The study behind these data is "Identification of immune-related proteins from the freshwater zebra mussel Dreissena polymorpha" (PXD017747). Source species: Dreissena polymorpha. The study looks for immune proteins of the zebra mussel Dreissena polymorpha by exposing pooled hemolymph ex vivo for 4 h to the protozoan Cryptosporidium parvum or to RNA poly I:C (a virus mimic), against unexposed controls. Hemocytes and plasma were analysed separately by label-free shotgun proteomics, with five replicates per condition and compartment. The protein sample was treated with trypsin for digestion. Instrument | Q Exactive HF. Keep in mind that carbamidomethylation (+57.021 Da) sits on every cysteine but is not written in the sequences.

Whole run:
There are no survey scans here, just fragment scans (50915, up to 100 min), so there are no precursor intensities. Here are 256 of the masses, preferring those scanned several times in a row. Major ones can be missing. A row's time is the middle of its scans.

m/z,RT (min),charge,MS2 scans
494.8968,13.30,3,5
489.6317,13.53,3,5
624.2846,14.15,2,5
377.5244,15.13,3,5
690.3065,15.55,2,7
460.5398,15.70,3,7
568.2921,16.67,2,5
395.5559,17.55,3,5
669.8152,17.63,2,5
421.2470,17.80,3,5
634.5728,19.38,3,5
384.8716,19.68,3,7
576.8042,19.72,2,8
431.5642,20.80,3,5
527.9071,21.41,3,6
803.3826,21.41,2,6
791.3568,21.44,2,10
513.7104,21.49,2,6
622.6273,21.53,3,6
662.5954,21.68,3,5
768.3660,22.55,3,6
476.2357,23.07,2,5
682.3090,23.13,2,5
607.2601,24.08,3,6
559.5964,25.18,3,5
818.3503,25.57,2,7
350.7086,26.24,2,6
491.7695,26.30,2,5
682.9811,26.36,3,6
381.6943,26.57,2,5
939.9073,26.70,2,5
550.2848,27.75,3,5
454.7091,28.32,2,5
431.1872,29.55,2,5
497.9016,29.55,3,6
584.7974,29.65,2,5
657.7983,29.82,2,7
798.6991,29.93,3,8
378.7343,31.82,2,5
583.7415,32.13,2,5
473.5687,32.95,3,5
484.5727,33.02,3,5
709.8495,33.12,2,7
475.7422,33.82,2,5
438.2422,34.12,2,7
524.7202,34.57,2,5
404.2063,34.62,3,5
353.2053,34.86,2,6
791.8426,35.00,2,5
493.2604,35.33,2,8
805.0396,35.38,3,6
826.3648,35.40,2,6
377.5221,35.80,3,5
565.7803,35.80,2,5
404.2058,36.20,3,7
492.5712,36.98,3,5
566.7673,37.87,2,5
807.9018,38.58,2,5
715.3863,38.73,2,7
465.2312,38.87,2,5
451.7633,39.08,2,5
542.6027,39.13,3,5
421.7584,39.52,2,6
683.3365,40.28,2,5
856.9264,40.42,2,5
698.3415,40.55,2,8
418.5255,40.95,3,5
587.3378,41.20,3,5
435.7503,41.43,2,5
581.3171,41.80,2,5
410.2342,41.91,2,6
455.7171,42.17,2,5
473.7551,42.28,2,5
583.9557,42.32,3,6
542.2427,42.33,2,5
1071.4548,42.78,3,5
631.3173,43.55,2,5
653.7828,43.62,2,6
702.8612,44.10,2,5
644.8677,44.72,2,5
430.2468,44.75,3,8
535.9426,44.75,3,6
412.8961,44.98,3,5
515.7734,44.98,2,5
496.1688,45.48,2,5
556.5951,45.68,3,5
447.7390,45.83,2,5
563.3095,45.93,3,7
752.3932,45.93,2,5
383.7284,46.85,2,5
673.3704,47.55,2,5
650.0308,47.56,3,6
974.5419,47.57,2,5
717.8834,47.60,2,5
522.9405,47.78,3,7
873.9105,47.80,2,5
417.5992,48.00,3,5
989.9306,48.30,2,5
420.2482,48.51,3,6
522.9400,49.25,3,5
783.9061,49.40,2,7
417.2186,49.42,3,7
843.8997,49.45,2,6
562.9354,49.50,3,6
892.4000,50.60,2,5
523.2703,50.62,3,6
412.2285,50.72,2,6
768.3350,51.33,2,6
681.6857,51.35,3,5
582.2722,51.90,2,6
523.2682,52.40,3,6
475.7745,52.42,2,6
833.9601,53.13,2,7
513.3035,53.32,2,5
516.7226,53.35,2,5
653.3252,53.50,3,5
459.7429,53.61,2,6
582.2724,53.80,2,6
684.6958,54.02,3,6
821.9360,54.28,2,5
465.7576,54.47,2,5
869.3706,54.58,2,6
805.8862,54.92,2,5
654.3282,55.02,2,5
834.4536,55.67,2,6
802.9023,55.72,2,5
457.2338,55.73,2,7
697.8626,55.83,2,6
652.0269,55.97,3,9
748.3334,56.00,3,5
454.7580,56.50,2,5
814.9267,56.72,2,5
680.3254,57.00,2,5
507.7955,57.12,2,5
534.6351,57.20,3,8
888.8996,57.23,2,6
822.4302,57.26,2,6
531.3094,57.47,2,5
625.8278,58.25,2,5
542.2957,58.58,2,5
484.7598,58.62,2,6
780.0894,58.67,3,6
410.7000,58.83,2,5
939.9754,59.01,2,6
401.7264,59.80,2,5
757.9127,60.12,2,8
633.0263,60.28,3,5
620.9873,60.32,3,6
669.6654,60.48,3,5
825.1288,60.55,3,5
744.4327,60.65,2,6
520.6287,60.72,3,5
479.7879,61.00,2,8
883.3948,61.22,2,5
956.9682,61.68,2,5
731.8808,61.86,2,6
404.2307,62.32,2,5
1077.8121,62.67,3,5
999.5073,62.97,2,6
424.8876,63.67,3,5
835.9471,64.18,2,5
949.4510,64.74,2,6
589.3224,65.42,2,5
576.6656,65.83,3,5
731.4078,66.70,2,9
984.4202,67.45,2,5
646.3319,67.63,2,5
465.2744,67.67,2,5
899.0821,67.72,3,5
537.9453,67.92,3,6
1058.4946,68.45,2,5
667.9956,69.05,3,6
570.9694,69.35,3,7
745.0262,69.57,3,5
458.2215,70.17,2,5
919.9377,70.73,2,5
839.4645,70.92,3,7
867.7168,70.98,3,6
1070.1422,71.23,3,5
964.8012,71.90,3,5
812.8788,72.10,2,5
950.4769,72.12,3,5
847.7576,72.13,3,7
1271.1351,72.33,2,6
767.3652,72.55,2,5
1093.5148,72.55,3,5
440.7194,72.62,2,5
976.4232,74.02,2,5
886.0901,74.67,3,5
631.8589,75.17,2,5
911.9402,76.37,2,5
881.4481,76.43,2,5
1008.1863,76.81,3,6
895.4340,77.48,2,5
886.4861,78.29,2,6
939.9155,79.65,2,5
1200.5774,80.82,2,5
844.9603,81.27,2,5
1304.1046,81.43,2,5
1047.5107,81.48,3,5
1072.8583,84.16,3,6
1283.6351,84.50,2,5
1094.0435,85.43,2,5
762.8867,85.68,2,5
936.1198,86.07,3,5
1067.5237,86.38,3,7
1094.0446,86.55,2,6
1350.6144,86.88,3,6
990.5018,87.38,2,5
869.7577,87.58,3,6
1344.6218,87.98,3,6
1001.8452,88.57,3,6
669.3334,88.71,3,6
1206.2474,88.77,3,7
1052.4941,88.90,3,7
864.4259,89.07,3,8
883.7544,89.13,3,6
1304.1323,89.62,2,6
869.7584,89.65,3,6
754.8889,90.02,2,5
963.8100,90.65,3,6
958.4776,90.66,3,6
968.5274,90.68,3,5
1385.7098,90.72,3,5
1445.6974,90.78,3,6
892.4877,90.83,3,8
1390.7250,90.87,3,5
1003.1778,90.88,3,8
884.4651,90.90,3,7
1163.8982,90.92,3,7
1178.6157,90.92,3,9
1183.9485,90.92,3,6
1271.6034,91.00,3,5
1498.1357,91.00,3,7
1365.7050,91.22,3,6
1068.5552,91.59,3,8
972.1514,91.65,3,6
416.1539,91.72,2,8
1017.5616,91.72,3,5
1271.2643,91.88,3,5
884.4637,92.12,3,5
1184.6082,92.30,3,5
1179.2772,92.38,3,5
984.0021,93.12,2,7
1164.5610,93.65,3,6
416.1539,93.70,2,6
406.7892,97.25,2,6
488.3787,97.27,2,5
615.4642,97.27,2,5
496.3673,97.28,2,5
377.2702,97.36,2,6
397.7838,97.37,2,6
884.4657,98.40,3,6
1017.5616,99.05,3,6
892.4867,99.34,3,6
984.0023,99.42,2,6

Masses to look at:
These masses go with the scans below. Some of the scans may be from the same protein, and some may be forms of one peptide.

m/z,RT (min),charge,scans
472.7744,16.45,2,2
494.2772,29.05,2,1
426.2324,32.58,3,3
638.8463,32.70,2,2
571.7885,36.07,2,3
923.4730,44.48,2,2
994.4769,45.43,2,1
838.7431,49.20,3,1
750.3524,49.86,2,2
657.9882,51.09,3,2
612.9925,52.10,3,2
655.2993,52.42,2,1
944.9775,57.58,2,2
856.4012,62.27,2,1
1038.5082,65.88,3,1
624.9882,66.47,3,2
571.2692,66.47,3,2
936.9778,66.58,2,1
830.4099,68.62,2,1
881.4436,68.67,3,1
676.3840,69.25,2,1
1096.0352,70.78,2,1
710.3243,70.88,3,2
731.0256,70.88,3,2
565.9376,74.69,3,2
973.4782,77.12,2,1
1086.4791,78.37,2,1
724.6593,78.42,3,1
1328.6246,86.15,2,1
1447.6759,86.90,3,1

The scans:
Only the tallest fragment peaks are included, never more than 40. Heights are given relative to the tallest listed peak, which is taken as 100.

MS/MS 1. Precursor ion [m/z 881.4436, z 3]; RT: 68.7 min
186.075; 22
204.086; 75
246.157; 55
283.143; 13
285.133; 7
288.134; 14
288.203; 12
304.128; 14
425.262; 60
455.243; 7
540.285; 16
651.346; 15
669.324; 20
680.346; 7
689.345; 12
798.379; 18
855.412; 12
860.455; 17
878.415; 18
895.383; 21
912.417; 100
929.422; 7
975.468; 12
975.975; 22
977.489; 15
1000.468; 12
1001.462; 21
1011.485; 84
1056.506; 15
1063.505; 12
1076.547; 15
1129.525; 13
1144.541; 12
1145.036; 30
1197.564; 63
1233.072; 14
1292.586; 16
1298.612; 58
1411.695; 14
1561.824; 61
Explained peaks: y2 = 288.203; y3 = 425.262; y4 = 540.285; y6 = 798.379; y7 = 912.417; y8 = 1011.485; y9 = 1197.564; y10 = 1298.612; y11 = 1411.695; b4 = 455.243; b7 = 855.412; y7-NH3 = 895.383; int FH = 285.133; int TW = 288.134
First choice: GIFHNK[Carbamyl]DKTFLTWVNEEDHLR, probability 0.70 or GIFHNKDK[Carbamyl]TFLTWVNEEDHLR, probability 0.10
The site of the modification is ambiguous.

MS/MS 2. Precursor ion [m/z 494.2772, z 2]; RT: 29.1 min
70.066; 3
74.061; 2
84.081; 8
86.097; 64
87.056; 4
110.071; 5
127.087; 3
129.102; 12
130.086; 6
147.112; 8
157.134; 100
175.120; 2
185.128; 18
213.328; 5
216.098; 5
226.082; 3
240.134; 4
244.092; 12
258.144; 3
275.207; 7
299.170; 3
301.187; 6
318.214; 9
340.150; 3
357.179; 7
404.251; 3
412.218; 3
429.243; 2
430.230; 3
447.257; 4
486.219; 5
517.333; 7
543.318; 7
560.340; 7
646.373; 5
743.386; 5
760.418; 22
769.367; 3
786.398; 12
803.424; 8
Explained peaks: y1 = 147.112; y2 = 318.214; y3 = 447.257; y4 = 560.340; y6 = 803.424; b2 = 185.128; b3 = 299.170; y1-H2O = 129.102; y1-NH3 = 130.086; y2-NH3 = 301.187; y3-H2O = 429.243; y3-NH3 = 430.230; y4-NH3 = 543.318; y6-NH3 = 786.398; b7-H2O(2+) = 412.218; a2 = 157.134; int NE-CO = 216.098; int NE-H2O = 226.082; int NE = 244.092; int INE = 357.179; int NELE = 486.219; immonium K-NH3 = 84.081; immonium L/I = 86.097; immonium N = 87.056
First choice: AINELEK[Carbamyl]K, probability 0.90

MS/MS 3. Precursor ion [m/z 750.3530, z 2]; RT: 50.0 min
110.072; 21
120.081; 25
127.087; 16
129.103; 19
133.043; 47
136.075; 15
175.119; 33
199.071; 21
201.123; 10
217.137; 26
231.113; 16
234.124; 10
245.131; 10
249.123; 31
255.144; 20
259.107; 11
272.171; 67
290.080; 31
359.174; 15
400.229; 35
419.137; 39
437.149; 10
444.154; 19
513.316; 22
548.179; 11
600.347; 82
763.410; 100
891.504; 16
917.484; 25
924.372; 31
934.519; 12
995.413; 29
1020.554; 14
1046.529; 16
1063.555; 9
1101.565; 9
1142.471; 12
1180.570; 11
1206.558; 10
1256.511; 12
Explained peaks: y1 = 175.119; y2 = 272.171; y3 = 400.229; y4 = 513.316; y5 = 600.347; y6 = 763.410; y7 = 934.519; y8 = 1063.555; b3 = 437.149; y2-NH3 = 255.144; y7-NH3 = 917.484; y8-NH3 = 1046.529; y9-NH3 = 1206.558; b2-H2O = 259.107; b3-H2O = 419.137; b4-H2O = 548.179; a2 = 249.123; int SI = 201.123; int CE = 290.080; immonium F = 120.081; immonium C(cam) = 133.043; immonium Y = 136.075
First choice: EFCEK[Carbamyl]YSIQPR, probability 0.90

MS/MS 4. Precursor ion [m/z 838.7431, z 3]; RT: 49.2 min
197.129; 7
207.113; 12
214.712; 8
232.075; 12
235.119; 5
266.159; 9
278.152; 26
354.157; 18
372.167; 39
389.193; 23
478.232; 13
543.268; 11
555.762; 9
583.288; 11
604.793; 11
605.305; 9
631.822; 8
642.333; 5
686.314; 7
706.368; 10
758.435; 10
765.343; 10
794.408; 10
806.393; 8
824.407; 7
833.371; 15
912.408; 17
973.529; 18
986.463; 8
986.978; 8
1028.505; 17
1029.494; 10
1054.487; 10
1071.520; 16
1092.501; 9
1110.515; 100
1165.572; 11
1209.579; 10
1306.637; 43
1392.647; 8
Explained peaks: y2 = 278.152; y4 = 478.232; y7 = 765.343; y8 = 912.408; y10 = 1110.515; y10(2+) = 555.762; y11 = 1209.579; y12 = 1306.637; y18(2+) = 986.463; b3 = 372.167; b4 = 543.268; b5 = 642.333; b9 = 1071.520; b10(2+) = 604.793; y10-H2O = 1092.501; b3-H2O = 354.157; b9-NH3 = 1054.487; a2 = 207.113; int PV = 197.129; int HP = 235.119
First choice: AYHK[Carbamyl]VDSINHPVPTFGTEAEMK, probability 0.40

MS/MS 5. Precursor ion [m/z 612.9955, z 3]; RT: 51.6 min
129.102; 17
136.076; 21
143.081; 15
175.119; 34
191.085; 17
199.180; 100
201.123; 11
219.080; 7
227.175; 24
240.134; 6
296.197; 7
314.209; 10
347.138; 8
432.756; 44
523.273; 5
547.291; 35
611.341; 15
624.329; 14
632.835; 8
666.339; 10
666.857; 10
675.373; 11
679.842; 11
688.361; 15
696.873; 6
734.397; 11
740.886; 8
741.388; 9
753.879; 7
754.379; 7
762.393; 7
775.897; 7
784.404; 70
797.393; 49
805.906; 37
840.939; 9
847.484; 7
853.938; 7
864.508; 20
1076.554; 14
Explained peaks: y1 = 175.119; y7 = 864.508; y7(2+) = 432.756; y10(2+) = 547.291; y11(2+) = 632.835; y12(2+) = 696.873; y13(2+) = 762.393; y14(2+) = 805.906; b2 = 227.175; b3 = 314.209; b14(2+) = 753.879; y6-NH3 = 734.397; y7-NH3 = 847.484; y10-NH3 = 1076.554; y11-NH3(2+) = 624.329; y12-NH3(2+) = 688.361; y14-NH3(2+) = 797.393; y15-NH3(2+) = 853.938; b3-H2O = 296.197; b7-NH3 = 784.404; a2 = 199.180; int SM-CO = 191.085; int IS = 201.123; int SM = 219.080; int SMQ = 347.138; immonium Y = 136.076; b14(2+) 13C = 754.379
First choice: LISMQK[Carbamyl]GGDLGTVYRR, probability 0.85

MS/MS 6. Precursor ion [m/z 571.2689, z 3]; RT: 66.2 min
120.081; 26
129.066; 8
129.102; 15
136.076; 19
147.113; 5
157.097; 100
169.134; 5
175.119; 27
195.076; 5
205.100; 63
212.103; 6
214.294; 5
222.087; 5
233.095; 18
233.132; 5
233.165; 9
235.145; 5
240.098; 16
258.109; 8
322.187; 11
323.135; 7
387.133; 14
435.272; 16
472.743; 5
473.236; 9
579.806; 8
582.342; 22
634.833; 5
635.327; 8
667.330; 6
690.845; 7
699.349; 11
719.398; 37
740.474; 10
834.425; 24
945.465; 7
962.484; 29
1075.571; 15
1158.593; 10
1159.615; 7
Explained peaks: y1 = 175.119; y2 = 322.187; y3 = 435.272; y4 = 582.342; y5 = 719.398; y6 = 834.425; y7 = 962.484; y8 = 1075.571; b2 = 233.095; y7-NH3 = 945.465; y7-H2O(2+) = 472.743; y7-NH3(2+) = 473.236; a2 = 205.100; int EQ-H2O = 240.098; int EQ = 258.109; immonium F = 120.081
First choice: TMEQM[Oxidation]IQDHFLFR, probability 0.95

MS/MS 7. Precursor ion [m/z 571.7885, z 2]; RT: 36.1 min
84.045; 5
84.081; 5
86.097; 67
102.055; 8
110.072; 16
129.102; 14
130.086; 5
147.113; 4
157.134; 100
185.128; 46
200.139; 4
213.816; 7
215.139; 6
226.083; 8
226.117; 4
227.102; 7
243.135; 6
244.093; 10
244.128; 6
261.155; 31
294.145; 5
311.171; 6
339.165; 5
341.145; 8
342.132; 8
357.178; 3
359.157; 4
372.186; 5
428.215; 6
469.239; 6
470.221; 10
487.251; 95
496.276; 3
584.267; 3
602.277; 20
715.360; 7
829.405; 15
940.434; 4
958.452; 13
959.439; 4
Explained peaks: y1 = 147.113; y2 = 261.155; y4 = 487.251; y5 = 602.277; y6 = 715.360; y7 = 829.405; y8 = 958.452; b2 = 185.128; b4 = 428.215; y1-H2O = 129.102; y1-NH3 = 130.086; y2-NH3 = 244.128; y3-H2O = 372.186; y4-H2O = 469.239; y4-NH3 = 470.221; y5-H2O = 584.267; y8-H2O = 940.434; a2 = 157.134; int LE-CO = 215.139; int EN-H2O = 226.083; int PE = 227.102; int LE = 243.135; int EN = 244.093; int LEN-H2O = 339.165; int PEN = 341.145; int DPE = 342.132; int LEN = 357.178; immonium E-H2O = 84.045; immonium K-NH3 = 84.081; immonium L/I = 86.097; immonium E = 102.055
First choice: ALENIDPENK, probability 0.99

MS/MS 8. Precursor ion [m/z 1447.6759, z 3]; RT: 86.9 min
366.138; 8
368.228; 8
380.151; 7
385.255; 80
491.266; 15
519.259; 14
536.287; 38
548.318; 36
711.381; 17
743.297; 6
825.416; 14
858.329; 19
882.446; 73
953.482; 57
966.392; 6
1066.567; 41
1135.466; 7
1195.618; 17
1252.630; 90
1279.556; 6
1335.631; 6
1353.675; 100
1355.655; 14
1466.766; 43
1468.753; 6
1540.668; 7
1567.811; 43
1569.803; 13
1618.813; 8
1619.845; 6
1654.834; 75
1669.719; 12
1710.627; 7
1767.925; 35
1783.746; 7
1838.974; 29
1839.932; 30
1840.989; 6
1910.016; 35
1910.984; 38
Explained peaks: y3 = 385.255; y4 = 548.318; y5 = 711.381; y6 = 825.416; y7 = 882.446; y8 = 953.482; y9 = 1066.567; y10 = 1195.618; y11 = 1252.630; y12 = 1353.675; y13 = 1466.766; y14 = 1567.811; y15 = 1654.834; y16 = 1767.925; y17 = 1838.974; y18 = 1910.016; b4 = 536.287; b13 = 1540.668; b14 = 1669.719; b15 = 1783.746; y3-NH3 = 368.228; b4-NH3 = 519.259
First choice: KYPFPPACTSEDFENM[Oxidation]EADSVAALSTLTGELAGNYYPLR, probability 0.99

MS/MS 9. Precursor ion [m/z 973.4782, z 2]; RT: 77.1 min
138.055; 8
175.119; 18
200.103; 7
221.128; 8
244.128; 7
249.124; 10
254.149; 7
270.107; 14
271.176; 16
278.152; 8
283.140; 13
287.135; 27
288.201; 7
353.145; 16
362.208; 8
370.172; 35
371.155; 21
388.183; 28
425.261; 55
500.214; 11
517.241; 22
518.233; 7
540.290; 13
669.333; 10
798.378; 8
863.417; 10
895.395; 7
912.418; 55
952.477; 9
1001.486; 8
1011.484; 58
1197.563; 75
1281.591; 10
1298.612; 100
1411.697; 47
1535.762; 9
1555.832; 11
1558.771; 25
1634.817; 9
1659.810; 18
Explained peaks: y1 = 175.119; y2 = 288.201; y3 = 425.261; y4 = 540.290; y5 = 669.333; y6 = 798.378; y7 = 912.418; y8 = 1011.484; y9 = 1197.563; y10 = 1298.612; y11 = 1411.697; y12 = 1558.771; y13 = 1659.810; b2 = 287.135; b3 = 388.183; y2-NH3 = 271.176; y7-NH3 = 895.395; y10-NH3 = 1281.591; b2-NH3 = 270.107; b3-H2O = 370.172; b3-NH3 = 371.155; b4-H2O = 517.241; int TF-CO = 221.128; int TF = 249.124; int TFL = 362.208
First choice: DK[Carbamyl]TFLTWVNEEDHLR, probability 0.70 or [Carbamyl]-DKTFLTWVNEEDHLR, probability 0.20
The site of the modification is ambiguous.

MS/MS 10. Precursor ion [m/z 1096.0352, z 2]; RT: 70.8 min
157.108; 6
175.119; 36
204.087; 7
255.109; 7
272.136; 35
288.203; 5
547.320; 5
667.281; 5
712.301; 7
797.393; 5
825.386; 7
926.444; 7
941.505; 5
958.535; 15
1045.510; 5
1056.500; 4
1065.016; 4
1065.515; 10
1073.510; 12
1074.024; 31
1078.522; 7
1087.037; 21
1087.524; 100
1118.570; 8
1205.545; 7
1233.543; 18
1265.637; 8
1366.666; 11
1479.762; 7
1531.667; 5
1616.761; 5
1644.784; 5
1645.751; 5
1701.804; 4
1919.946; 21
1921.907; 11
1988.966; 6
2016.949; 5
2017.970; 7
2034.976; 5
Explained peaks: y1 = 175.119; y2 = 288.203; y5 = 547.320; y9 = 958.535; y10 = 1118.570; y11 = 1265.637; y12 = 1366.666; y13 = 1479.762; y17 = 1919.946; y18 = 2034.976; b2 = 272.136; b6 = 712.301; b7 = 825.386; b8 = 926.444; b9 = 1073.510; b10 = 1233.543; b13 = 1531.667; b18 = 2016.949; y1-H2O = 157.108; y9-NH3 = 941.505; y18-NH3 = 2017.970; b2-NH3 = 255.109; a7 = 797.393; a9 = 1045.510; a10 = 1205.545; a18 = 1988.966; p-H2O(2+) = 1087.037; p-NH3(2+) = 1087.524
First choice: RDGYGYLTFCPSNLGTTLR, probability 0.99

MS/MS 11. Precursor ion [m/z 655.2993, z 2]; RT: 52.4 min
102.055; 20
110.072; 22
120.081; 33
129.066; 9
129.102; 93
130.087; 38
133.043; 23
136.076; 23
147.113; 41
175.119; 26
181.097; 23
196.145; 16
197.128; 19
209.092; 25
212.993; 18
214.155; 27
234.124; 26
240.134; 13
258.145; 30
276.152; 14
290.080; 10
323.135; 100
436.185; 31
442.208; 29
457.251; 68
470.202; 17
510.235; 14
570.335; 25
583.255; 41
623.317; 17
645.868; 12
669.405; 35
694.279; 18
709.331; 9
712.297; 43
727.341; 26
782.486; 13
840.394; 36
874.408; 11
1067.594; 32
Explained peaks: y1 = 147.113; y2 = 276.152; y3 = 436.185; y4 = 583.255; y5 = 712.297; y6 = 840.394; b2 = 209.092; b3 = 323.135; b4 = 470.202; b6 = 727.341; b7 = 874.408; y1-H2O = 129.102; y1-NH3 = 130.087; y2-H2O = 258.145; b6-H2O = 709.331; a2 = 181.097; a4 = 442.208; int CE = 290.080; immonium E = 102.055; immonium F = 120.081; immonium C(cam) = 133.043
First choice: [Gln->pyro-Glu]-QPNFKEFCEK, probability 0.99
Probable co-eluting peptide: QIGNNLVIPGGAR, charge 2, m/z 654.87; its peaks: y1 = 175.119; y5 = 457.251; y6 = 570.335; y7 = 669.405; y8 = 782.486; y11 = 1067.594

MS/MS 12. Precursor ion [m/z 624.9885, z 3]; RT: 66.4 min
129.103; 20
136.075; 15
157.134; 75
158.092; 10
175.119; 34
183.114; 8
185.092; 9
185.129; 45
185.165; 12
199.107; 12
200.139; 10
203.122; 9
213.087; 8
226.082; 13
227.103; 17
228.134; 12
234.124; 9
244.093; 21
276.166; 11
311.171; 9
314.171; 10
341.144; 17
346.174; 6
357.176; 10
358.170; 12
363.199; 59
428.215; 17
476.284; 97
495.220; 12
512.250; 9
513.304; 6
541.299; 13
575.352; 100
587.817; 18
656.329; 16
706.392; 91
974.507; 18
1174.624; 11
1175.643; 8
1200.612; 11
Explained peaks: y1 = 175.119; y2 = 276.166; y3 = 363.199; y4 = 476.284; y5 = 575.352; y6 = 706.392; b2 = 185.129; b3 = 314.171; b4 = 428.215; b5 = 541.299; b6 = 656.329; y1-NH3 = 158.092; y3-NH3 = 346.174; y8-NH3 = 974.507; y10-NH3 = 1200.612; a2 = 157.134; a5 = 513.304; int DP-CO = 185.092; int PE-CO = 199.107; int NI-CO = 200.139; int DP = 213.087; int EN-H2O = 226.082; int PE = 227.103; int NI = 228.134; int EN = 244.093; int PEN = 341.144; int LEN = 357.176; int PENK[Carbamyl] = 512.250
First choice: ALENIDPENK[Carbamyl]MVLSTR, probability 0.90

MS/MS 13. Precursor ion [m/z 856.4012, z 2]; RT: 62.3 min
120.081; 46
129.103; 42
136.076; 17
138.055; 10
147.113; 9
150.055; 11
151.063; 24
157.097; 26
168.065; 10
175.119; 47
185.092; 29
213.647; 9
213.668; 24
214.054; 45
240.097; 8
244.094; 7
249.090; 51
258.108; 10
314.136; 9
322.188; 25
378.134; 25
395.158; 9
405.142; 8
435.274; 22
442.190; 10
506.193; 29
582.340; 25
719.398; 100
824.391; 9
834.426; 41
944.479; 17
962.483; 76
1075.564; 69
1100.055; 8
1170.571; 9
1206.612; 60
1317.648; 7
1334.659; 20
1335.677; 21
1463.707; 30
The same neutral mass as scan 6, in a different charge state, but 4 min earlier. A modification may sit on another residue here, which would move the fragments between the two sites. Shared peaks include scan 6's y1, y2, y3, y4, y5, y6, y7 and y8.
Explained peaks: y1 = 175.119; y2 = 322.188; y3 = 435.274; y4 = 582.340; y5 = 719.398; y6 = 834.426; y7 = 962.483; y8 = 1075.564; y9 = 1206.612; y10 = 1334.659; y11 = 1463.707; b2 = 249.090; b3 = 378.134; b4 = 506.193; y7-H2O = 944.479; y10-NH3 = 1317.648; b2-CH4SO = 185.092; b3-CH4SO = 314.136; b4-CH4SO = 442.190; int EQ-H2O = 240.097; int QD = 244.094; int EQ = 258.108; int M[Oxidation]EQ = 405.142; immonium F = 120.081
First choice: TM[Oxidation]EQMIQDHFLFR, probability 0.99

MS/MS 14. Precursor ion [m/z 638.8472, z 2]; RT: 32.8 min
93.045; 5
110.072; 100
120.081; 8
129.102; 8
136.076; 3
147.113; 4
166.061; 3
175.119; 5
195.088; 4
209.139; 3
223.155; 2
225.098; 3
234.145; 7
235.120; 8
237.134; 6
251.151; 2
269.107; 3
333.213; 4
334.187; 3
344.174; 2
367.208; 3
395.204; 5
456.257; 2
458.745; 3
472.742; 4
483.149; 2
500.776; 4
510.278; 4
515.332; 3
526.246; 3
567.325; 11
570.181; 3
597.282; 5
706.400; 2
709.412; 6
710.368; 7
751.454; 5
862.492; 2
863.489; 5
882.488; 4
Explained peaks: y1 = 147.113; y2 = 234.145; y3 = 333.213; y5 = 567.325; y7 = 751.454; y8 = 882.488; y9(2+) = 510.278; b4 = 395.204; b5 = 526.246; b6 = 597.282; b7 = 710.368; b9(2+) = 472.742; y1-H2O = 129.102; a4 = 367.208; int VH-CO = 209.139; int PH = 235.120; int VH = 237.134; int HM = 269.107; int PHV = 334.187; immonium H = 110.072
First choice: ASVHMAIPHVSK, probability 0.99

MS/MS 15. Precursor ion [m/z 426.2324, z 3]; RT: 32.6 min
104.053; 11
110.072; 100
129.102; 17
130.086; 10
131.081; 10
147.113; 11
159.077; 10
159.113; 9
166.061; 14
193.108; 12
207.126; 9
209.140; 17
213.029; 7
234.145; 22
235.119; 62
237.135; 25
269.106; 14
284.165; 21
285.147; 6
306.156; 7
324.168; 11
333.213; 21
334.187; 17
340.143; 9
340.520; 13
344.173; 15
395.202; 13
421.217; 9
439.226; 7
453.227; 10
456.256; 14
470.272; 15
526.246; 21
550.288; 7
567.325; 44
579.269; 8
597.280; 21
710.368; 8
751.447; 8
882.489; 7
Same neutral mass as scan 14, in a different charge state and at about the same time. The peaks in common include scan 14's b6, b7, y1, y2, y3, y5, y7 and y8.
Explained peaks: y1 = 147.113; y2 = 234.145; y3 = 333.213; y4 = 470.272; y5 = 567.325; y5(2+) = 284.165; y7 = 751.447; y8 = 882.489; y9(3+) = 340.520; b2 = 159.077; b4 = 395.202; b5 = 526.246; b6 = 597.280; b7 = 710.368; y1-H2O = 129.102; y1-NH3 = 130.086; b6-H2O = 579.269; a2 = 131.081; int PH-CO = 207.126; int VH-CO = 209.140; int PH = 235.119; int VH = 237.135; int HM = 269.106; int SVH-H2O = 306.156; int SVH = 324.168; int PHV = 334.187; int HMA = 340.143; int PHVS = 421.217; int HMAI = 453.227; immonium M = 104.053; immonium H = 110.072
First choice: ASVHMAIPHVSK, probability 0.99

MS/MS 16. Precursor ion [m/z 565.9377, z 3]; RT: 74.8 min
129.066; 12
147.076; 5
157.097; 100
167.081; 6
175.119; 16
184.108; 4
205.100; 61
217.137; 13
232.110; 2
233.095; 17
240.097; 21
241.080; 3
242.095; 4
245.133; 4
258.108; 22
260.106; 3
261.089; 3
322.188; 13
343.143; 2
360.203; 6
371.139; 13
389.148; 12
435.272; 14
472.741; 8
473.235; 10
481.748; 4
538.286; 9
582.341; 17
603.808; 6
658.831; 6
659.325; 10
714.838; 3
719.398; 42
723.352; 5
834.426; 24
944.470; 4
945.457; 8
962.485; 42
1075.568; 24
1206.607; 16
Against scan 6, the neutral mass is about 15.99 Da lighter. Shared peaks include that scan's y1, y2, y3, y4, y5, y6, y7 and y8.
Explained peaks: y1 = 175.119; y2 = 322.188; y3 = 435.272; y4 = 582.341; y5 = 719.398; y5(2+) = 360.203; y6 = 834.426; y7 = 962.485; y7(2+) = 481.748; y8 = 1075.568; y8(2+) = 538.286; y9 = 1206.607; y9(2+) = 603.808; b2 = 233.095; y7-H2O = 944.470; y7-NH3 = 945.457; y7-H2O(2+) = 472.741; y7-NH3(2+) = 473.235; y10-H2O(2+) = 658.831; y10-NH3(2+) = 659.325; y11-H2O(2+) = 723.352; a2 = 205.100; int MI-CO = 217.137; int QM-CO = 232.110; int EQ-H2O = 240.097; int MI = 245.133; int EQ = 258.108; int QM = 260.106; int ME = 261.089; int MEQ-H2O = 371.139; int MEQ = 389.148
First choice: TMEQMIQDHFLFR, probability 0.99

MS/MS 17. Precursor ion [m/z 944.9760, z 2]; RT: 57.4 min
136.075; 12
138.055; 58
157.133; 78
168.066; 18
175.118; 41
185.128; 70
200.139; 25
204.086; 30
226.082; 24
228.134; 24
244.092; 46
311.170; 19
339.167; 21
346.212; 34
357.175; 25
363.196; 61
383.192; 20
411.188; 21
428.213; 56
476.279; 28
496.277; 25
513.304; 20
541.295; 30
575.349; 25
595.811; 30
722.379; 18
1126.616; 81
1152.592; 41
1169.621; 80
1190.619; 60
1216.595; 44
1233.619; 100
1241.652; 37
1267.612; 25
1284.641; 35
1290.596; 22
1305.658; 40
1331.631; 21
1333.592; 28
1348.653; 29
Relative to scan 12, this peptide measures about 15.99 Da heavier. The peaks in common include that scan's b2, b4, b5, y1, y3, y4 and y5. Moved by the same mass: that scan's y6 to 722.379.
Explained peaks: y1 = 175.118; y3 = 363.196; y4 = 476.279; y5 = 575.349; y6 = 722.379; y10 = 1233.619; y11 = 1348.653; b2 = 185.128; b4 = 428.213; b5 = 541.295; y10-CH4SO = 1169.621; y10-NH3 = 1216.595; y11-CH4SO = 1284.641; y11-NH3 = 1331.631; b4-NH3 = 411.188; a2 = 157.133; a5 = 513.304; int NI-CO = 200.139; int EN-H2O = 226.082; int NI = 228.134; int EN = 244.092; int LEN-H2O = 339.167; int LEN = 357.175
First choice: ALENIDPENK[Carbamyl]M[Oxidation]VLSTR, probability 0.85

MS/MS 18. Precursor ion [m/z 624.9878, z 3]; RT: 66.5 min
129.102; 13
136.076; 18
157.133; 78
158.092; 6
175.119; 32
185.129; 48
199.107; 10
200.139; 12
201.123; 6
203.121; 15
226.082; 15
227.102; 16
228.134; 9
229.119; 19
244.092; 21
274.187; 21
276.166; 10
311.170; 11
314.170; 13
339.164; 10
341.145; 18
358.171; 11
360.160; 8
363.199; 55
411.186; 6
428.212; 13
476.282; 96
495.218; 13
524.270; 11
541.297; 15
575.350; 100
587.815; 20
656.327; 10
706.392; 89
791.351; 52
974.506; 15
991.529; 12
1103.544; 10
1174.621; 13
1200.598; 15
The same precursor as scan 12 and at about the same time. Recurring here: that scan's b5, b6, y1, y2, y3, y4, y5 and y6.
Explained peaks: y1 = 175.119; y2 = 276.166; y3 = 363.199; y4 = 476.282; y5 = 575.350; y6 = 706.392; y8 = 991.529; b2 = 185.129; b3 = 314.170; b4 = 428.212; b5 = 541.297; b6 = 656.327; y1-NH3 = 158.092; y8-NH3 = 974.506; y9-NH3 = 1103.544; y10-NH3 = 1200.598; b4-NH3 = 411.186; b5-NH3 = 524.270; a2 = 157.133; int PE-CO = 199.107; int NI-CO = 200.139; int LS = 201.123; int EN-H2O = 226.082; int PE = 227.102; int NI = 228.134; int ID = 229.119; int EN = 244.092; int PEN = 341.145
First choice: ALENIDPENK[Carbamyl]MVLSTR, probability 0.90

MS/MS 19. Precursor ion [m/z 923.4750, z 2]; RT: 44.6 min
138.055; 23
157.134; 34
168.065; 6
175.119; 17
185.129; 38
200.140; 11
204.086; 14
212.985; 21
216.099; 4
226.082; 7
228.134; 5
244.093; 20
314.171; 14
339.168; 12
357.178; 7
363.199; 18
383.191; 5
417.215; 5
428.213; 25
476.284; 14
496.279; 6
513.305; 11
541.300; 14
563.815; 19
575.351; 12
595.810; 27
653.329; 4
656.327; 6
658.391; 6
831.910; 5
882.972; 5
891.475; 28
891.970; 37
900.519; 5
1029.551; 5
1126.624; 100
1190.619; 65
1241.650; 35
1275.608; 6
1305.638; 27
Compared with scan 17, the neutral mass is about 43.00 Da lighter. Shared peaks include that scan's b2, b4, b5, y1, y3, y4 and y5. Shifted by that mass: that scan's y10 to 1190.619, y11 to 1305.638.
Explained peaks: y1 = 175.119; y3 = 363.199; y4 = 476.284; y5 = 575.351; y10 = 1190.619; y10(2+) = 595.810; y11 = 1305.638; y11(2+) = 653.329; b2 = 185.129; b3 = 314.171; b4 = 428.213; b5 = 541.300; b6 = 656.327; y6-CH4SO = 658.391; y10-CH4SO = 1126.624; y10-CH4SO(2+) = 563.815; y11-CH4SO = 1241.650; a2 = 157.134; a5 = 513.305; p-CH4SO(2+) = 891.475; int NI-CO = 200.140; int EN-CO = 216.099; int EN-H2O = 226.082; int NI = 228.134; int EN = 244.093; int LEN-H2O = 339.168; int LEN = 357.178; p-CH4SO(2+) 13C = 891.970
First choice: ALENIDPENKM[Oxidation]VLSTR, probability 0.99

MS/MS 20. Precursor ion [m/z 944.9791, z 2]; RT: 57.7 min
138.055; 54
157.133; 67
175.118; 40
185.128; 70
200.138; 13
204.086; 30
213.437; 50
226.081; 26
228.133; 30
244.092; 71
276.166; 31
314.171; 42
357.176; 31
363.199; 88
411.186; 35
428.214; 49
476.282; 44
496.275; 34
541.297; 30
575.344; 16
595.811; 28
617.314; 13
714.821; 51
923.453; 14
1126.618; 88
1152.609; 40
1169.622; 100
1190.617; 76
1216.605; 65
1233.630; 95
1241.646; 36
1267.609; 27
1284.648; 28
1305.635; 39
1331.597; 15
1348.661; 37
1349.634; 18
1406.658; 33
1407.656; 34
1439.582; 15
The same precursor as scan 17 and at about the same time. The peaks in common include scan 17's b4, b5, y1, y3, y4, y5, y10 and y11.
Explained peaks: y1 = 175.118; y2 = 276.166; y3 = 363.199; y4 = 476.282; y5 = 575.344; y10 = 1233.630; y10(2+) = 617.314; y11 = 1348.661; b2 = 185.128; b3 = 314.171; b4 = 428.214; b5 = 541.297; y10-CH4SO = 1169.622; y10-NH3 = 1216.605; y11-CH4SO = 1284.648; b4-NH3 = 411.186; a2 = 157.133; int NI-CO = 200.138; int EN-H2O = 226.081; int NI = 228.133; int EN = 244.092; int LEN = 357.176
First choice: ALENIDPENK[Carbamyl]M[Oxidation]VLSTR, probability 0.85

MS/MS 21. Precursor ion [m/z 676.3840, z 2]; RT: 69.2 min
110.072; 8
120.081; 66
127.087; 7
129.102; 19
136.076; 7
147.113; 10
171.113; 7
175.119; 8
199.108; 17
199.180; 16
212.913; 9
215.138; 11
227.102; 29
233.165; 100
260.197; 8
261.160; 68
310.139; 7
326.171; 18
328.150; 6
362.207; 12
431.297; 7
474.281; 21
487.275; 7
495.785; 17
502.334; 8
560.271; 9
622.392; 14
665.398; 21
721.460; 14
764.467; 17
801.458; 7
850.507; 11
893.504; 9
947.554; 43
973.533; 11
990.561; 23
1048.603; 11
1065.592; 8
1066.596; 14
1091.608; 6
Explained peaks: y1 = 147.113; y2 = 260.197; y3 = 431.297; y4 = 502.334; y5 = 665.398; y6 = 764.467; y7 = 893.504; y8 = 990.561; y8(2+) = 495.785; y9 = 1091.608; b2 = 261.160; b3 = 362.207; y1-H2O = 129.102; y8-NH3 = 973.533; y8-NH3(2+) = 487.275; a2 = 233.165; int TP-CO = 171.113; int TP = 199.108; int LT = 215.138; int PE = 227.102; int TPE-H2O = 310.139; int PEV = 326.171; int TPE = 328.150; int PEVYA = 560.271; immonium F = 120.081; immonium Y = 136.076
First choice: FLTPEVYAK[Carbamyl]LK, probability 0.90

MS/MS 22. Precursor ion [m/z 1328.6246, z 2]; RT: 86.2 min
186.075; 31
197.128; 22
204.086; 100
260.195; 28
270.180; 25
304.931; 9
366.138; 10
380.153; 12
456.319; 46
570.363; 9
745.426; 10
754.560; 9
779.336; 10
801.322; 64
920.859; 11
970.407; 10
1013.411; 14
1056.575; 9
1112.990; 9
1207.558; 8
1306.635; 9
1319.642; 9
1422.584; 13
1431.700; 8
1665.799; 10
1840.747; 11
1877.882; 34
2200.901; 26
Explained peaks: y2 = 260.195; y4 = 456.319; y5 = 570.363; y12 = 1431.700; y14 = 1665.799; y16 = 1877.882; b3 = 270.180; b7 = 779.336; b16 = 1840.747; b19 = 2200.901
First choice: VGIYACDPDAYTTFEDVFNPVIK, carrying a sodium ion in place of a proton (+21.982 Da) at an undetermined site, probability 0.40

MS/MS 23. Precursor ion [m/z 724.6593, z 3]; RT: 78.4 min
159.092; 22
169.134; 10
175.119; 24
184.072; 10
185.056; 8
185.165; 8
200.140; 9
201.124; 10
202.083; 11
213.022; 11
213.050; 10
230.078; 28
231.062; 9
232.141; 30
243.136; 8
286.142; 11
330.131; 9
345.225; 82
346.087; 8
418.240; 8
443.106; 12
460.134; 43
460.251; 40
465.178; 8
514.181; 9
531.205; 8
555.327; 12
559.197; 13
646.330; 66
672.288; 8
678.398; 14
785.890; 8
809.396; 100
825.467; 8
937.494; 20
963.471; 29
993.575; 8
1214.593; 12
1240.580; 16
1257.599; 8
Explained peaks: y1 = 175.119; y2 = 232.141; y3 = 345.225; y4 = 460.251; y5 = 646.330; y6 = 809.396; y10 = 1257.599; b2 = 230.078; b4 = 460.134; b5 = 559.197; b6 = 672.288; y7-NH3 = 963.471; y10-NH3 = 1240.580; b2-NH3 = 213.050; b4-NH3 = 443.106; a2 = 202.083; a5 = 531.205; int DD = 231.062; int LGD = 286.142; int DDV = 330.131; int DDD = 346.087; int YWD = 465.178; immonium W = 159.092
First choice: NDDDVLGDAGGYK[Carbamyl]YWDIGR, probability 0.90

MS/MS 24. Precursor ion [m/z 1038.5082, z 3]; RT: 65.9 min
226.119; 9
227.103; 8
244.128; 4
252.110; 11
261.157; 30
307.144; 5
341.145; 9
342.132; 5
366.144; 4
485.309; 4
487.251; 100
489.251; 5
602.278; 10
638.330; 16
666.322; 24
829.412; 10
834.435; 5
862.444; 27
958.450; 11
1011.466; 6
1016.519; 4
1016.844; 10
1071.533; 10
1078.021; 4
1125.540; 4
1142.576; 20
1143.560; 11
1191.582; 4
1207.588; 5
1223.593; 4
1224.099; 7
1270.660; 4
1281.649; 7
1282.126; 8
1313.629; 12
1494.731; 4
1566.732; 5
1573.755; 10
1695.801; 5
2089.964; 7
Explained peaks: y2 = 261.157; y4 = 487.251; y4(2+) = 244.128; y5 = 602.278; y7 = 829.412; y8 = 958.450; y9 = 1071.533; y10 = 1142.576; y11 = 1270.660; y20(2+) = 1125.540; y22(2+) = 1223.593; b6 = 666.322; b8 = 862.444; b14 = 1494.731; a6 = 638.330; int PE = 227.103; int NH = 252.110; int PEN = 341.145; int DPE = 342.132; y22(2+) 13C = 1224.099
First choice: VDSINHPVPTFGTEAEM[Oxidation]KALENIDPENK picked at isotope +2, probability 0.90

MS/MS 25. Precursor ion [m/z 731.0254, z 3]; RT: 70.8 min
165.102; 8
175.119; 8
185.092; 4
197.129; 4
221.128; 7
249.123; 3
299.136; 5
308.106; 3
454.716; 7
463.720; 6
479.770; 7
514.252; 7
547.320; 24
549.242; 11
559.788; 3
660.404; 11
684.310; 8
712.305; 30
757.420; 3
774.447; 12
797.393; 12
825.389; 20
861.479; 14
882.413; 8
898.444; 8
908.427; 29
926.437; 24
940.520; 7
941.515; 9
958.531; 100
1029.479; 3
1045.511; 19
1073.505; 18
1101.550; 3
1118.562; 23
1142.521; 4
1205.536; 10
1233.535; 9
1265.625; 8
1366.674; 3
Same neutral mass as scan 10, in a different charge state and at about the same time. The peaks in common include that scan's b9, b10, y1, y5, y9, y10, y11 and y12.
Explained peaks: y1 = 175.119; y5 = 547.320; y6 = 660.404; y7 = 774.447; y8 = 861.479; y9 = 958.531; y9(2+) = 479.770; y10 = 1118.562; y10(2+) = 559.788; y11 = 1265.625; y12 = 1366.674; b5 = 549.242; b6 = 712.305; b7 = 825.389; b8 = 926.437; b8(2+) = 463.720; b9 = 1073.505; b10 = 1233.535; y7-NH3 = 757.420; y9-H2O = 940.520; b8-H2O = 908.427; b8-H2O(2+) = 454.716; a6 = 684.310; a7 = 797.393; a8 = 898.444; a9 = 1045.511; a10 = 1205.536; int PS = 185.092; int TF-CO = 221.128; int TF = 249.123; int PSN = 299.136; int FC = 308.106
First choice: RDGYGYLTFCPSNLGTTLR, probability 0.99

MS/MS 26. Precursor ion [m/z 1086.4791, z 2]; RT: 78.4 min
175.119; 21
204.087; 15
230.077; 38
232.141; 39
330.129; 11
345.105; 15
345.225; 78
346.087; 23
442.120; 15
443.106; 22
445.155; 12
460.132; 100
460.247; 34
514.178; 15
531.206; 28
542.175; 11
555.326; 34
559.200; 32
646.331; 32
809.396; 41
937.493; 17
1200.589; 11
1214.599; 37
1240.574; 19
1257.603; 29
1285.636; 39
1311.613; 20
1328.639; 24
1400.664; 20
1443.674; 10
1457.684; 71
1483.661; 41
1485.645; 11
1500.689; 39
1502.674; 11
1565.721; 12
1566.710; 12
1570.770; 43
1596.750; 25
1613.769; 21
Explained peaks: y1 = 175.119; y2 = 232.141; y3 = 345.225; y4 = 460.247; y5 = 646.331; y6 = 809.396; y9 = 1200.589; y10 = 1257.603; y11 = 1328.639; y12 = 1443.674; y13 = 1500.689; y14 = 1613.769; b2 = 230.077; b3 = 345.105; b4 = 460.132; b5 = 559.200; y10-NH3 = 1240.574; y11-NH3 = 1311.613; y13-NH3 = 1483.661; y14-NH3 = 1596.750; b4-H2O = 442.120; b4-NH3 = 443.106; b5-NH3 = 542.175; a5 = 531.206; int DDV = 330.129; int DDD = 346.087; int DDDV = 445.155
First choice: NDDDVLGDAGGYK[Carbamyl]YWDIGR, probability 0.45

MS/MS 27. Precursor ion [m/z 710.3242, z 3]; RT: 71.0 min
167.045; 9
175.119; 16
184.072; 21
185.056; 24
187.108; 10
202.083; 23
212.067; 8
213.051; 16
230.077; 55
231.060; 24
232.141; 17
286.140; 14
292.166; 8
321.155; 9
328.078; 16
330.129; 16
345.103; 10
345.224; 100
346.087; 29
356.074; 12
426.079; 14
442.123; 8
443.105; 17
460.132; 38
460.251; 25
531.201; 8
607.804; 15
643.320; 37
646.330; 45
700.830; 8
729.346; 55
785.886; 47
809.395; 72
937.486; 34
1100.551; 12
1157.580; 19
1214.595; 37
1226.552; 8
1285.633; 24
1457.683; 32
Compared with scan 23, this peptide measures about 43.01 Da lighter. Recurring here: that scan's b2, b4, y1, y2, y3, y4, y5 and y6. Shifted by that mass: scan 23's y10 to 1214.595.
Explained peaks: y1 = 175.119; y2 = 232.141; y3 = 345.224; y4 = 460.251; y5 = 646.330; y6 = 809.395; y7 = 937.486; y8 = 1100.551; y9 = 1157.580; y10 = 1214.595; y10(2+) = 607.804; y11 = 1285.633; y11(2+) = 643.320; y12(2+) = 700.830; y13 = 1457.683; y13(2+) = 729.346; y14(2+) = 785.886; b2 = 230.077; b3 = 345.103; b4 = 460.132; b2-H2O = 212.067; b2-NH3 = 213.051; b3-NH3 = 328.078; b4-H2O = 442.123; b4-NH3 = 443.105; a2 = 202.083; int DD = 231.060; int LGD = 286.140; int YK = 292.166; int DDV = 330.129; int DDD = 346.087
First choice: NDDDVLGDAGGYKYWDIGR, probability 0.99

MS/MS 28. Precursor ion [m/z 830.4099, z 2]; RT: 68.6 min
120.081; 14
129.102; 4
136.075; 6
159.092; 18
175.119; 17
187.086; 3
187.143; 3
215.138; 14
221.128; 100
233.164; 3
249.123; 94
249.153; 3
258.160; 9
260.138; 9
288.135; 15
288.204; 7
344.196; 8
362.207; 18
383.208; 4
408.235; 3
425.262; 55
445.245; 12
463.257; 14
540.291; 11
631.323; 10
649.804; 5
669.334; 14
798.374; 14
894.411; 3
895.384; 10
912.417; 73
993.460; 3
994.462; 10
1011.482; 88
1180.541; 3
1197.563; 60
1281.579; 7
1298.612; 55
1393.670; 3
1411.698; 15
Explained peaks: y1 = 175.119; y2 = 288.204; y3 = 425.262; y4 = 540.291; y5 = 669.334; y6 = 798.374; y7 = 912.417; y8 = 1011.482; y9 = 1197.563; y10 = 1298.612; y10(2+) = 649.804; y11 = 1411.698; b2 = 249.123; b3 = 362.207; b4 = 463.257; y3-NH3 = 408.235; y7-H2O = 894.411; y7-NH3 = 895.384; y8-NH3 = 994.462; y9-NH3 = 1180.541; y10-NH3 = 1281.579; b3-H2O = 344.196; b4-H2O = 445.245; b5-H2O = 631.323; a2 = 221.128; int LT-CO = 187.143; int LT = 215.138; int TW-CO = 260.138; int TW = 288.135; immonium F = 120.081; immonium W = 159.092
First choice: TFLTWVNEEDHLR, probability 0.99

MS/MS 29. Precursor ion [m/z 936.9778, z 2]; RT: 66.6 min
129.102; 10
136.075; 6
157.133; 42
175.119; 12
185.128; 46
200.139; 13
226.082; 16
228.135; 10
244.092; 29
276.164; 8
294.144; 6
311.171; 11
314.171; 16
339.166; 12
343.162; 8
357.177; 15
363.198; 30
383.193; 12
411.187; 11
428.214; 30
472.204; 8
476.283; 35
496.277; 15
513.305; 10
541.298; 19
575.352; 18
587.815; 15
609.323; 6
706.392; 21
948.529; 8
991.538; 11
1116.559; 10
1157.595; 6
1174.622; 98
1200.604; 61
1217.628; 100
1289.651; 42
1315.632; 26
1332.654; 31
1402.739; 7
Same neutral mass as scan 18, at another charge and at about the same time. Recurring here: that scan's b5, y1, y2, y3, y4, y5, y6 and y8.
Explained peaks: y1 = 175.119; y2 = 276.164; y3 = 363.198; y4 = 476.283; y5 = 575.352; y6 = 706.392; y8 = 991.538; y8(2+) = 496.277; y10 = 1217.628; y10(2+) = 609.323; y11 = 1332.654; b2 = 185.128; b3 = 314.171; b4 = 428.214; b5 = 541.298; y10-NH3 = 1200.604; y11-NH3 = 1315.632; b4-NH3 = 411.187; a2 = 157.133; a5 = 513.305; int NI-CO = 200.139; int EN-H2O = 226.082; int NI = 228.135; int EN = 244.092; int LEN-H2O = 339.166; int NID = 343.162; int LEN = 357.177; int ENID = 472.204
First choice: ALENIDPENK[Carbamyl]MVLSTR, probability 0.85

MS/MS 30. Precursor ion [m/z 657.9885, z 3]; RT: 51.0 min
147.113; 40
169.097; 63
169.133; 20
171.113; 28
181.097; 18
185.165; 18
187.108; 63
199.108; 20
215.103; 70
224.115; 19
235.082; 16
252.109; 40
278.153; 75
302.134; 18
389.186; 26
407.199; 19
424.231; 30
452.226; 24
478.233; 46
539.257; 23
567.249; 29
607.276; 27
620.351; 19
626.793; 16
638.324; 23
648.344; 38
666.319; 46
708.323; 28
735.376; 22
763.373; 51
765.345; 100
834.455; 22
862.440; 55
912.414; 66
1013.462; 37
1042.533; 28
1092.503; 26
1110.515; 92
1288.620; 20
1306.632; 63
Explained peaks: y1 = 147.113; y2 = 278.153; y3 = 407.199; y4 = 478.233; y5 = 607.276; y6 = 708.323; y7 = 765.345; y8 = 912.414; y9 = 1013.462; y10 = 1110.515; y12 = 1306.632; b2 = 215.103; b3 = 302.134; b6 = 666.319; b7 = 763.373; b8 = 862.440; y3-H2O = 389.186; y10-H2O = 1092.503; y12-H2O = 1288.620; b10-H2O = 1042.533; a2 = 187.108; a6 = 638.324; a7 = 735.376; int PT-CO = 171.113; int PT-H2O = 181.097; int PT = 199.108; int NH-CO = 224.115; int NH = 252.109; int SINH = 452.226
First choice: VDSINHPVPTFGTEAEMK, probability 0.99

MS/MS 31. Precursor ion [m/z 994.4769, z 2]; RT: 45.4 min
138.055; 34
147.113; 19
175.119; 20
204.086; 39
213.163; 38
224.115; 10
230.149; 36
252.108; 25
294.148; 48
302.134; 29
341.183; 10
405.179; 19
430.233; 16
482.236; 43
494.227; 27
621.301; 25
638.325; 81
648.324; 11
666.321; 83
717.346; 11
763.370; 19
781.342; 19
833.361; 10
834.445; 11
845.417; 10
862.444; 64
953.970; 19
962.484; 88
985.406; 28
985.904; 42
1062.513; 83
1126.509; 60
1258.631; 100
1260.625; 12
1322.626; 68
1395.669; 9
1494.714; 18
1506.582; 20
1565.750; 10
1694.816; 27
Compared with scan 30, the neutral mass is about 16.00 Da heavier. The peaks in common include scan 30's b3, b6, b7, b8 and y1. Moved by the same mass: scan 30's y2 to 294.148, y4 to 494.227, y7 to 781.342, y10 to 1126.509, y12 to 1322.626.
Explained peaks: y1 = 147.113; y2 = 294.148; y4 = 494.227; y7 = 781.342; y10 = 1126.509; y12 = 1322.626; b3 = 302.134; b6 = 666.321; b7 = 763.370; b8 = 862.444; b14 = 1494.714; b15 = 1565.750; b16 = 1694.816; y2-CH4SO = 230.149; y3-H2O = 405.179; y4-CH4SO = 430.233; y7-CH4SO = 717.346; y10-CH4SO = 1062.513; y12-CH4SO = 1258.631; b8-NH3 = 845.417; a6 = 638.325; a8 = 834.445
First choice: VDSINHPVPTFGTEAEM[Oxidation]K, probability 0.99

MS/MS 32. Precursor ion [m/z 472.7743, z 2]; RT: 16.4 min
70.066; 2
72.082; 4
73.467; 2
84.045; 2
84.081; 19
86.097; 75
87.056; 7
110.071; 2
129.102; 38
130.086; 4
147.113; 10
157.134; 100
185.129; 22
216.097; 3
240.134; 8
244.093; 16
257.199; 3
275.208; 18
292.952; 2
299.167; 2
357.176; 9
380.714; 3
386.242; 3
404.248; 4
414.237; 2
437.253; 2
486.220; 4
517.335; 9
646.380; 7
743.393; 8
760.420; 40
Relative to scan 2, this peptide measures about 43.01 Da lighter. Shared peaks include scan 2's b2 and y1. Moved by the same mass: that scan's y2 to 275.208, y3 to 404.248, y4 to 517.335, y6 to 760.420.
Explained peaks: y1 = 147.113; y2 = 275.208; y3 = 404.248; y4 = 517.335; y5 = 646.380; y6 = 760.420; y6(2+) = 380.714; y7(2+) = 437.253; b2 = 185.129; y1-H2O = 129.102; y1-NH3 = 130.086; y2-H2O = 257.199; y3-H2O = 386.242; y6-NH3 = 743.393; a2 = 157.134; int NE-CO = 216.097; int NE = 244.093; int INE = 357.176; int NELE = 486.220; immonium E-H2O = 84.045; immonium K-NH3 = 84.081; immonium L/I = 86.097; immonium N = 87.056
First choice: AINELEKK, probability 0.99

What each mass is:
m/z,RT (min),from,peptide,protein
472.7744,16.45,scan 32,AINELEKK,Arginine kinase (A0A9D4I1A3)
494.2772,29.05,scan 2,AINELEK[Carbamyl]K,Arginine kinase (A0A9D4I1A3)
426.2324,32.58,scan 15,ASVHMAIPHVSK,Arginine kinase (A0A9D4I1A3)
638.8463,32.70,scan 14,ASVHMAIPHVSK,Arginine kinase (A0A9D4I1A3)
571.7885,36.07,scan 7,ALENIDPENK,Arginine kinase (A0A9D4I1A3)
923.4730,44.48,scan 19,ALENIDPENKM[Oxidation]VLSTR,Arginine kinase (A0A9D4I1A3)
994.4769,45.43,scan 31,VDSINHPVPTFGTEAEM[Oxidation]K,Arginine kinase (A0A9D4I1A3)
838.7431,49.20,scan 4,AYHK[Carbamyl]VDSINHPVPTFGTEAEMK (only a guess),"Arginine kinase (A0A9D4I1A3), if the peptide is right"
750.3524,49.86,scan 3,EFCEK[Carbamyl]YSIQPR,Arginine kinase (A0A9D4I1A3)
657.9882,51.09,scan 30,VDSINHPVPTFGTEAEMK,Arginine kinase (A0A9D4I1A3)
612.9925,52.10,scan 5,LISMQK[Carbamyl]GGDLGTVYRR,Arginine kinase (A0A9D4I1A3)
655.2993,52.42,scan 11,[Gln->pyro-Glu]-QPNFKEFCEK,Arginine kinase (A0A9D4I1A3)
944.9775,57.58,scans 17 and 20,ALENIDPENK[Carbamyl]M[Oxidation]VLSTR,Arginine kinase (A0A9D4I1A3)
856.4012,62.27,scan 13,TM[Oxidation]EQMIQDHFLFR,Arginine kinase (A0A9D4I1A3)
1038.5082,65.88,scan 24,VDSINHPVPTFGTEAEM[Oxidation]KALENIDPENK picked at isotope +2,Arginine kinase (A0A9D4I1A3)
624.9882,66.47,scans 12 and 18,ALENIDPENK[Carbamyl]MVLSTR,Arginine kinase (A0A9D4I1A3)
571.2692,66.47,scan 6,TMEQM[Oxidation]IQDHFLFR,Arginine kinase (A0A9D4I1A3)
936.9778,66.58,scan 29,ALENIDPENK[Carbamyl]MVLSTR,Arginine kinase (A0A9D4I1A3)
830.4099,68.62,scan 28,TFLTWVNEEDHLR,Arginine kinase (A0A9D4I1A3)
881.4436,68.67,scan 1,GIFHNK[Carbamyl]DKTFLTWVNEEDHLR (site uncertain),Arginine kinase (A0A9D4I1A3)
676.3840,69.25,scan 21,FLTPEVYAK[Carbamyl]LK,Arginine kinase (A0A9D4I1A3)
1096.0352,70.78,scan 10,RDGYGYLTFCPSNLGTTLR,Arginine kinase (A0A9D4I1A3)
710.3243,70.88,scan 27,NDDDVLGDAGGYKYWDIGR,Arginine kinase (A0A9D4I1A3)
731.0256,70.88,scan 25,RDGYGYLTFCPSNLGTTLR,Arginine kinase (A0A9D4I1A3)
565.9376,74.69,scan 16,TMEQMIQDHFLFR,Arginine kinase (A0A9D4I1A3)
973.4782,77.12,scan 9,DK[Carbamyl]TFLTWVNEEDHLR (site uncertain),Arginine kinase (A0A9D4I1A3)
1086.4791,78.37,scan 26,NDDDVLGDAGGYK[Carbamyl]YWDIGR (only a guess),"Arginine kinase (A0A9D4I1A3), if the peptide is right"
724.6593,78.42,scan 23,NDDDVLGDAGGYK[Carbamyl]YWDIGR,Arginine kinase (A0A9D4I1A3)
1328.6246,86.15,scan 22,"VGIYACDPDAYTTFEDVFNPVIK and a sodium ion in place of a proton (+21.982 Da), position not fixed by the fragments (only a guess)","Arginine kinase (A0A9D4I1A3), if the peptide is right"
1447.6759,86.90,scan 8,KYPFPPACTSEDFENM[Oxidation]EADSVAALSTLTGELAGNYYPLR,Arginine kinase (A0A9D4I1A3)

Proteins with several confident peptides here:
- Scans 1, 2, 3, 5, 6, 7, 8, 9, 10, 11, 12, 13, 14, 15, 16, 17, 18, 19, 20, 21, 23, 24, 25, 27, 28, 29, 30, 31 and 32: 17 peptides of Arginine kinase (DPMN_045310, A0A9D4I1A3). These scans cover residues 435-445, 497-530, 539-577, 583-651, 655-662 and 668-714 of its 765 residues. Scans 4, 22 and 26 may belong here too.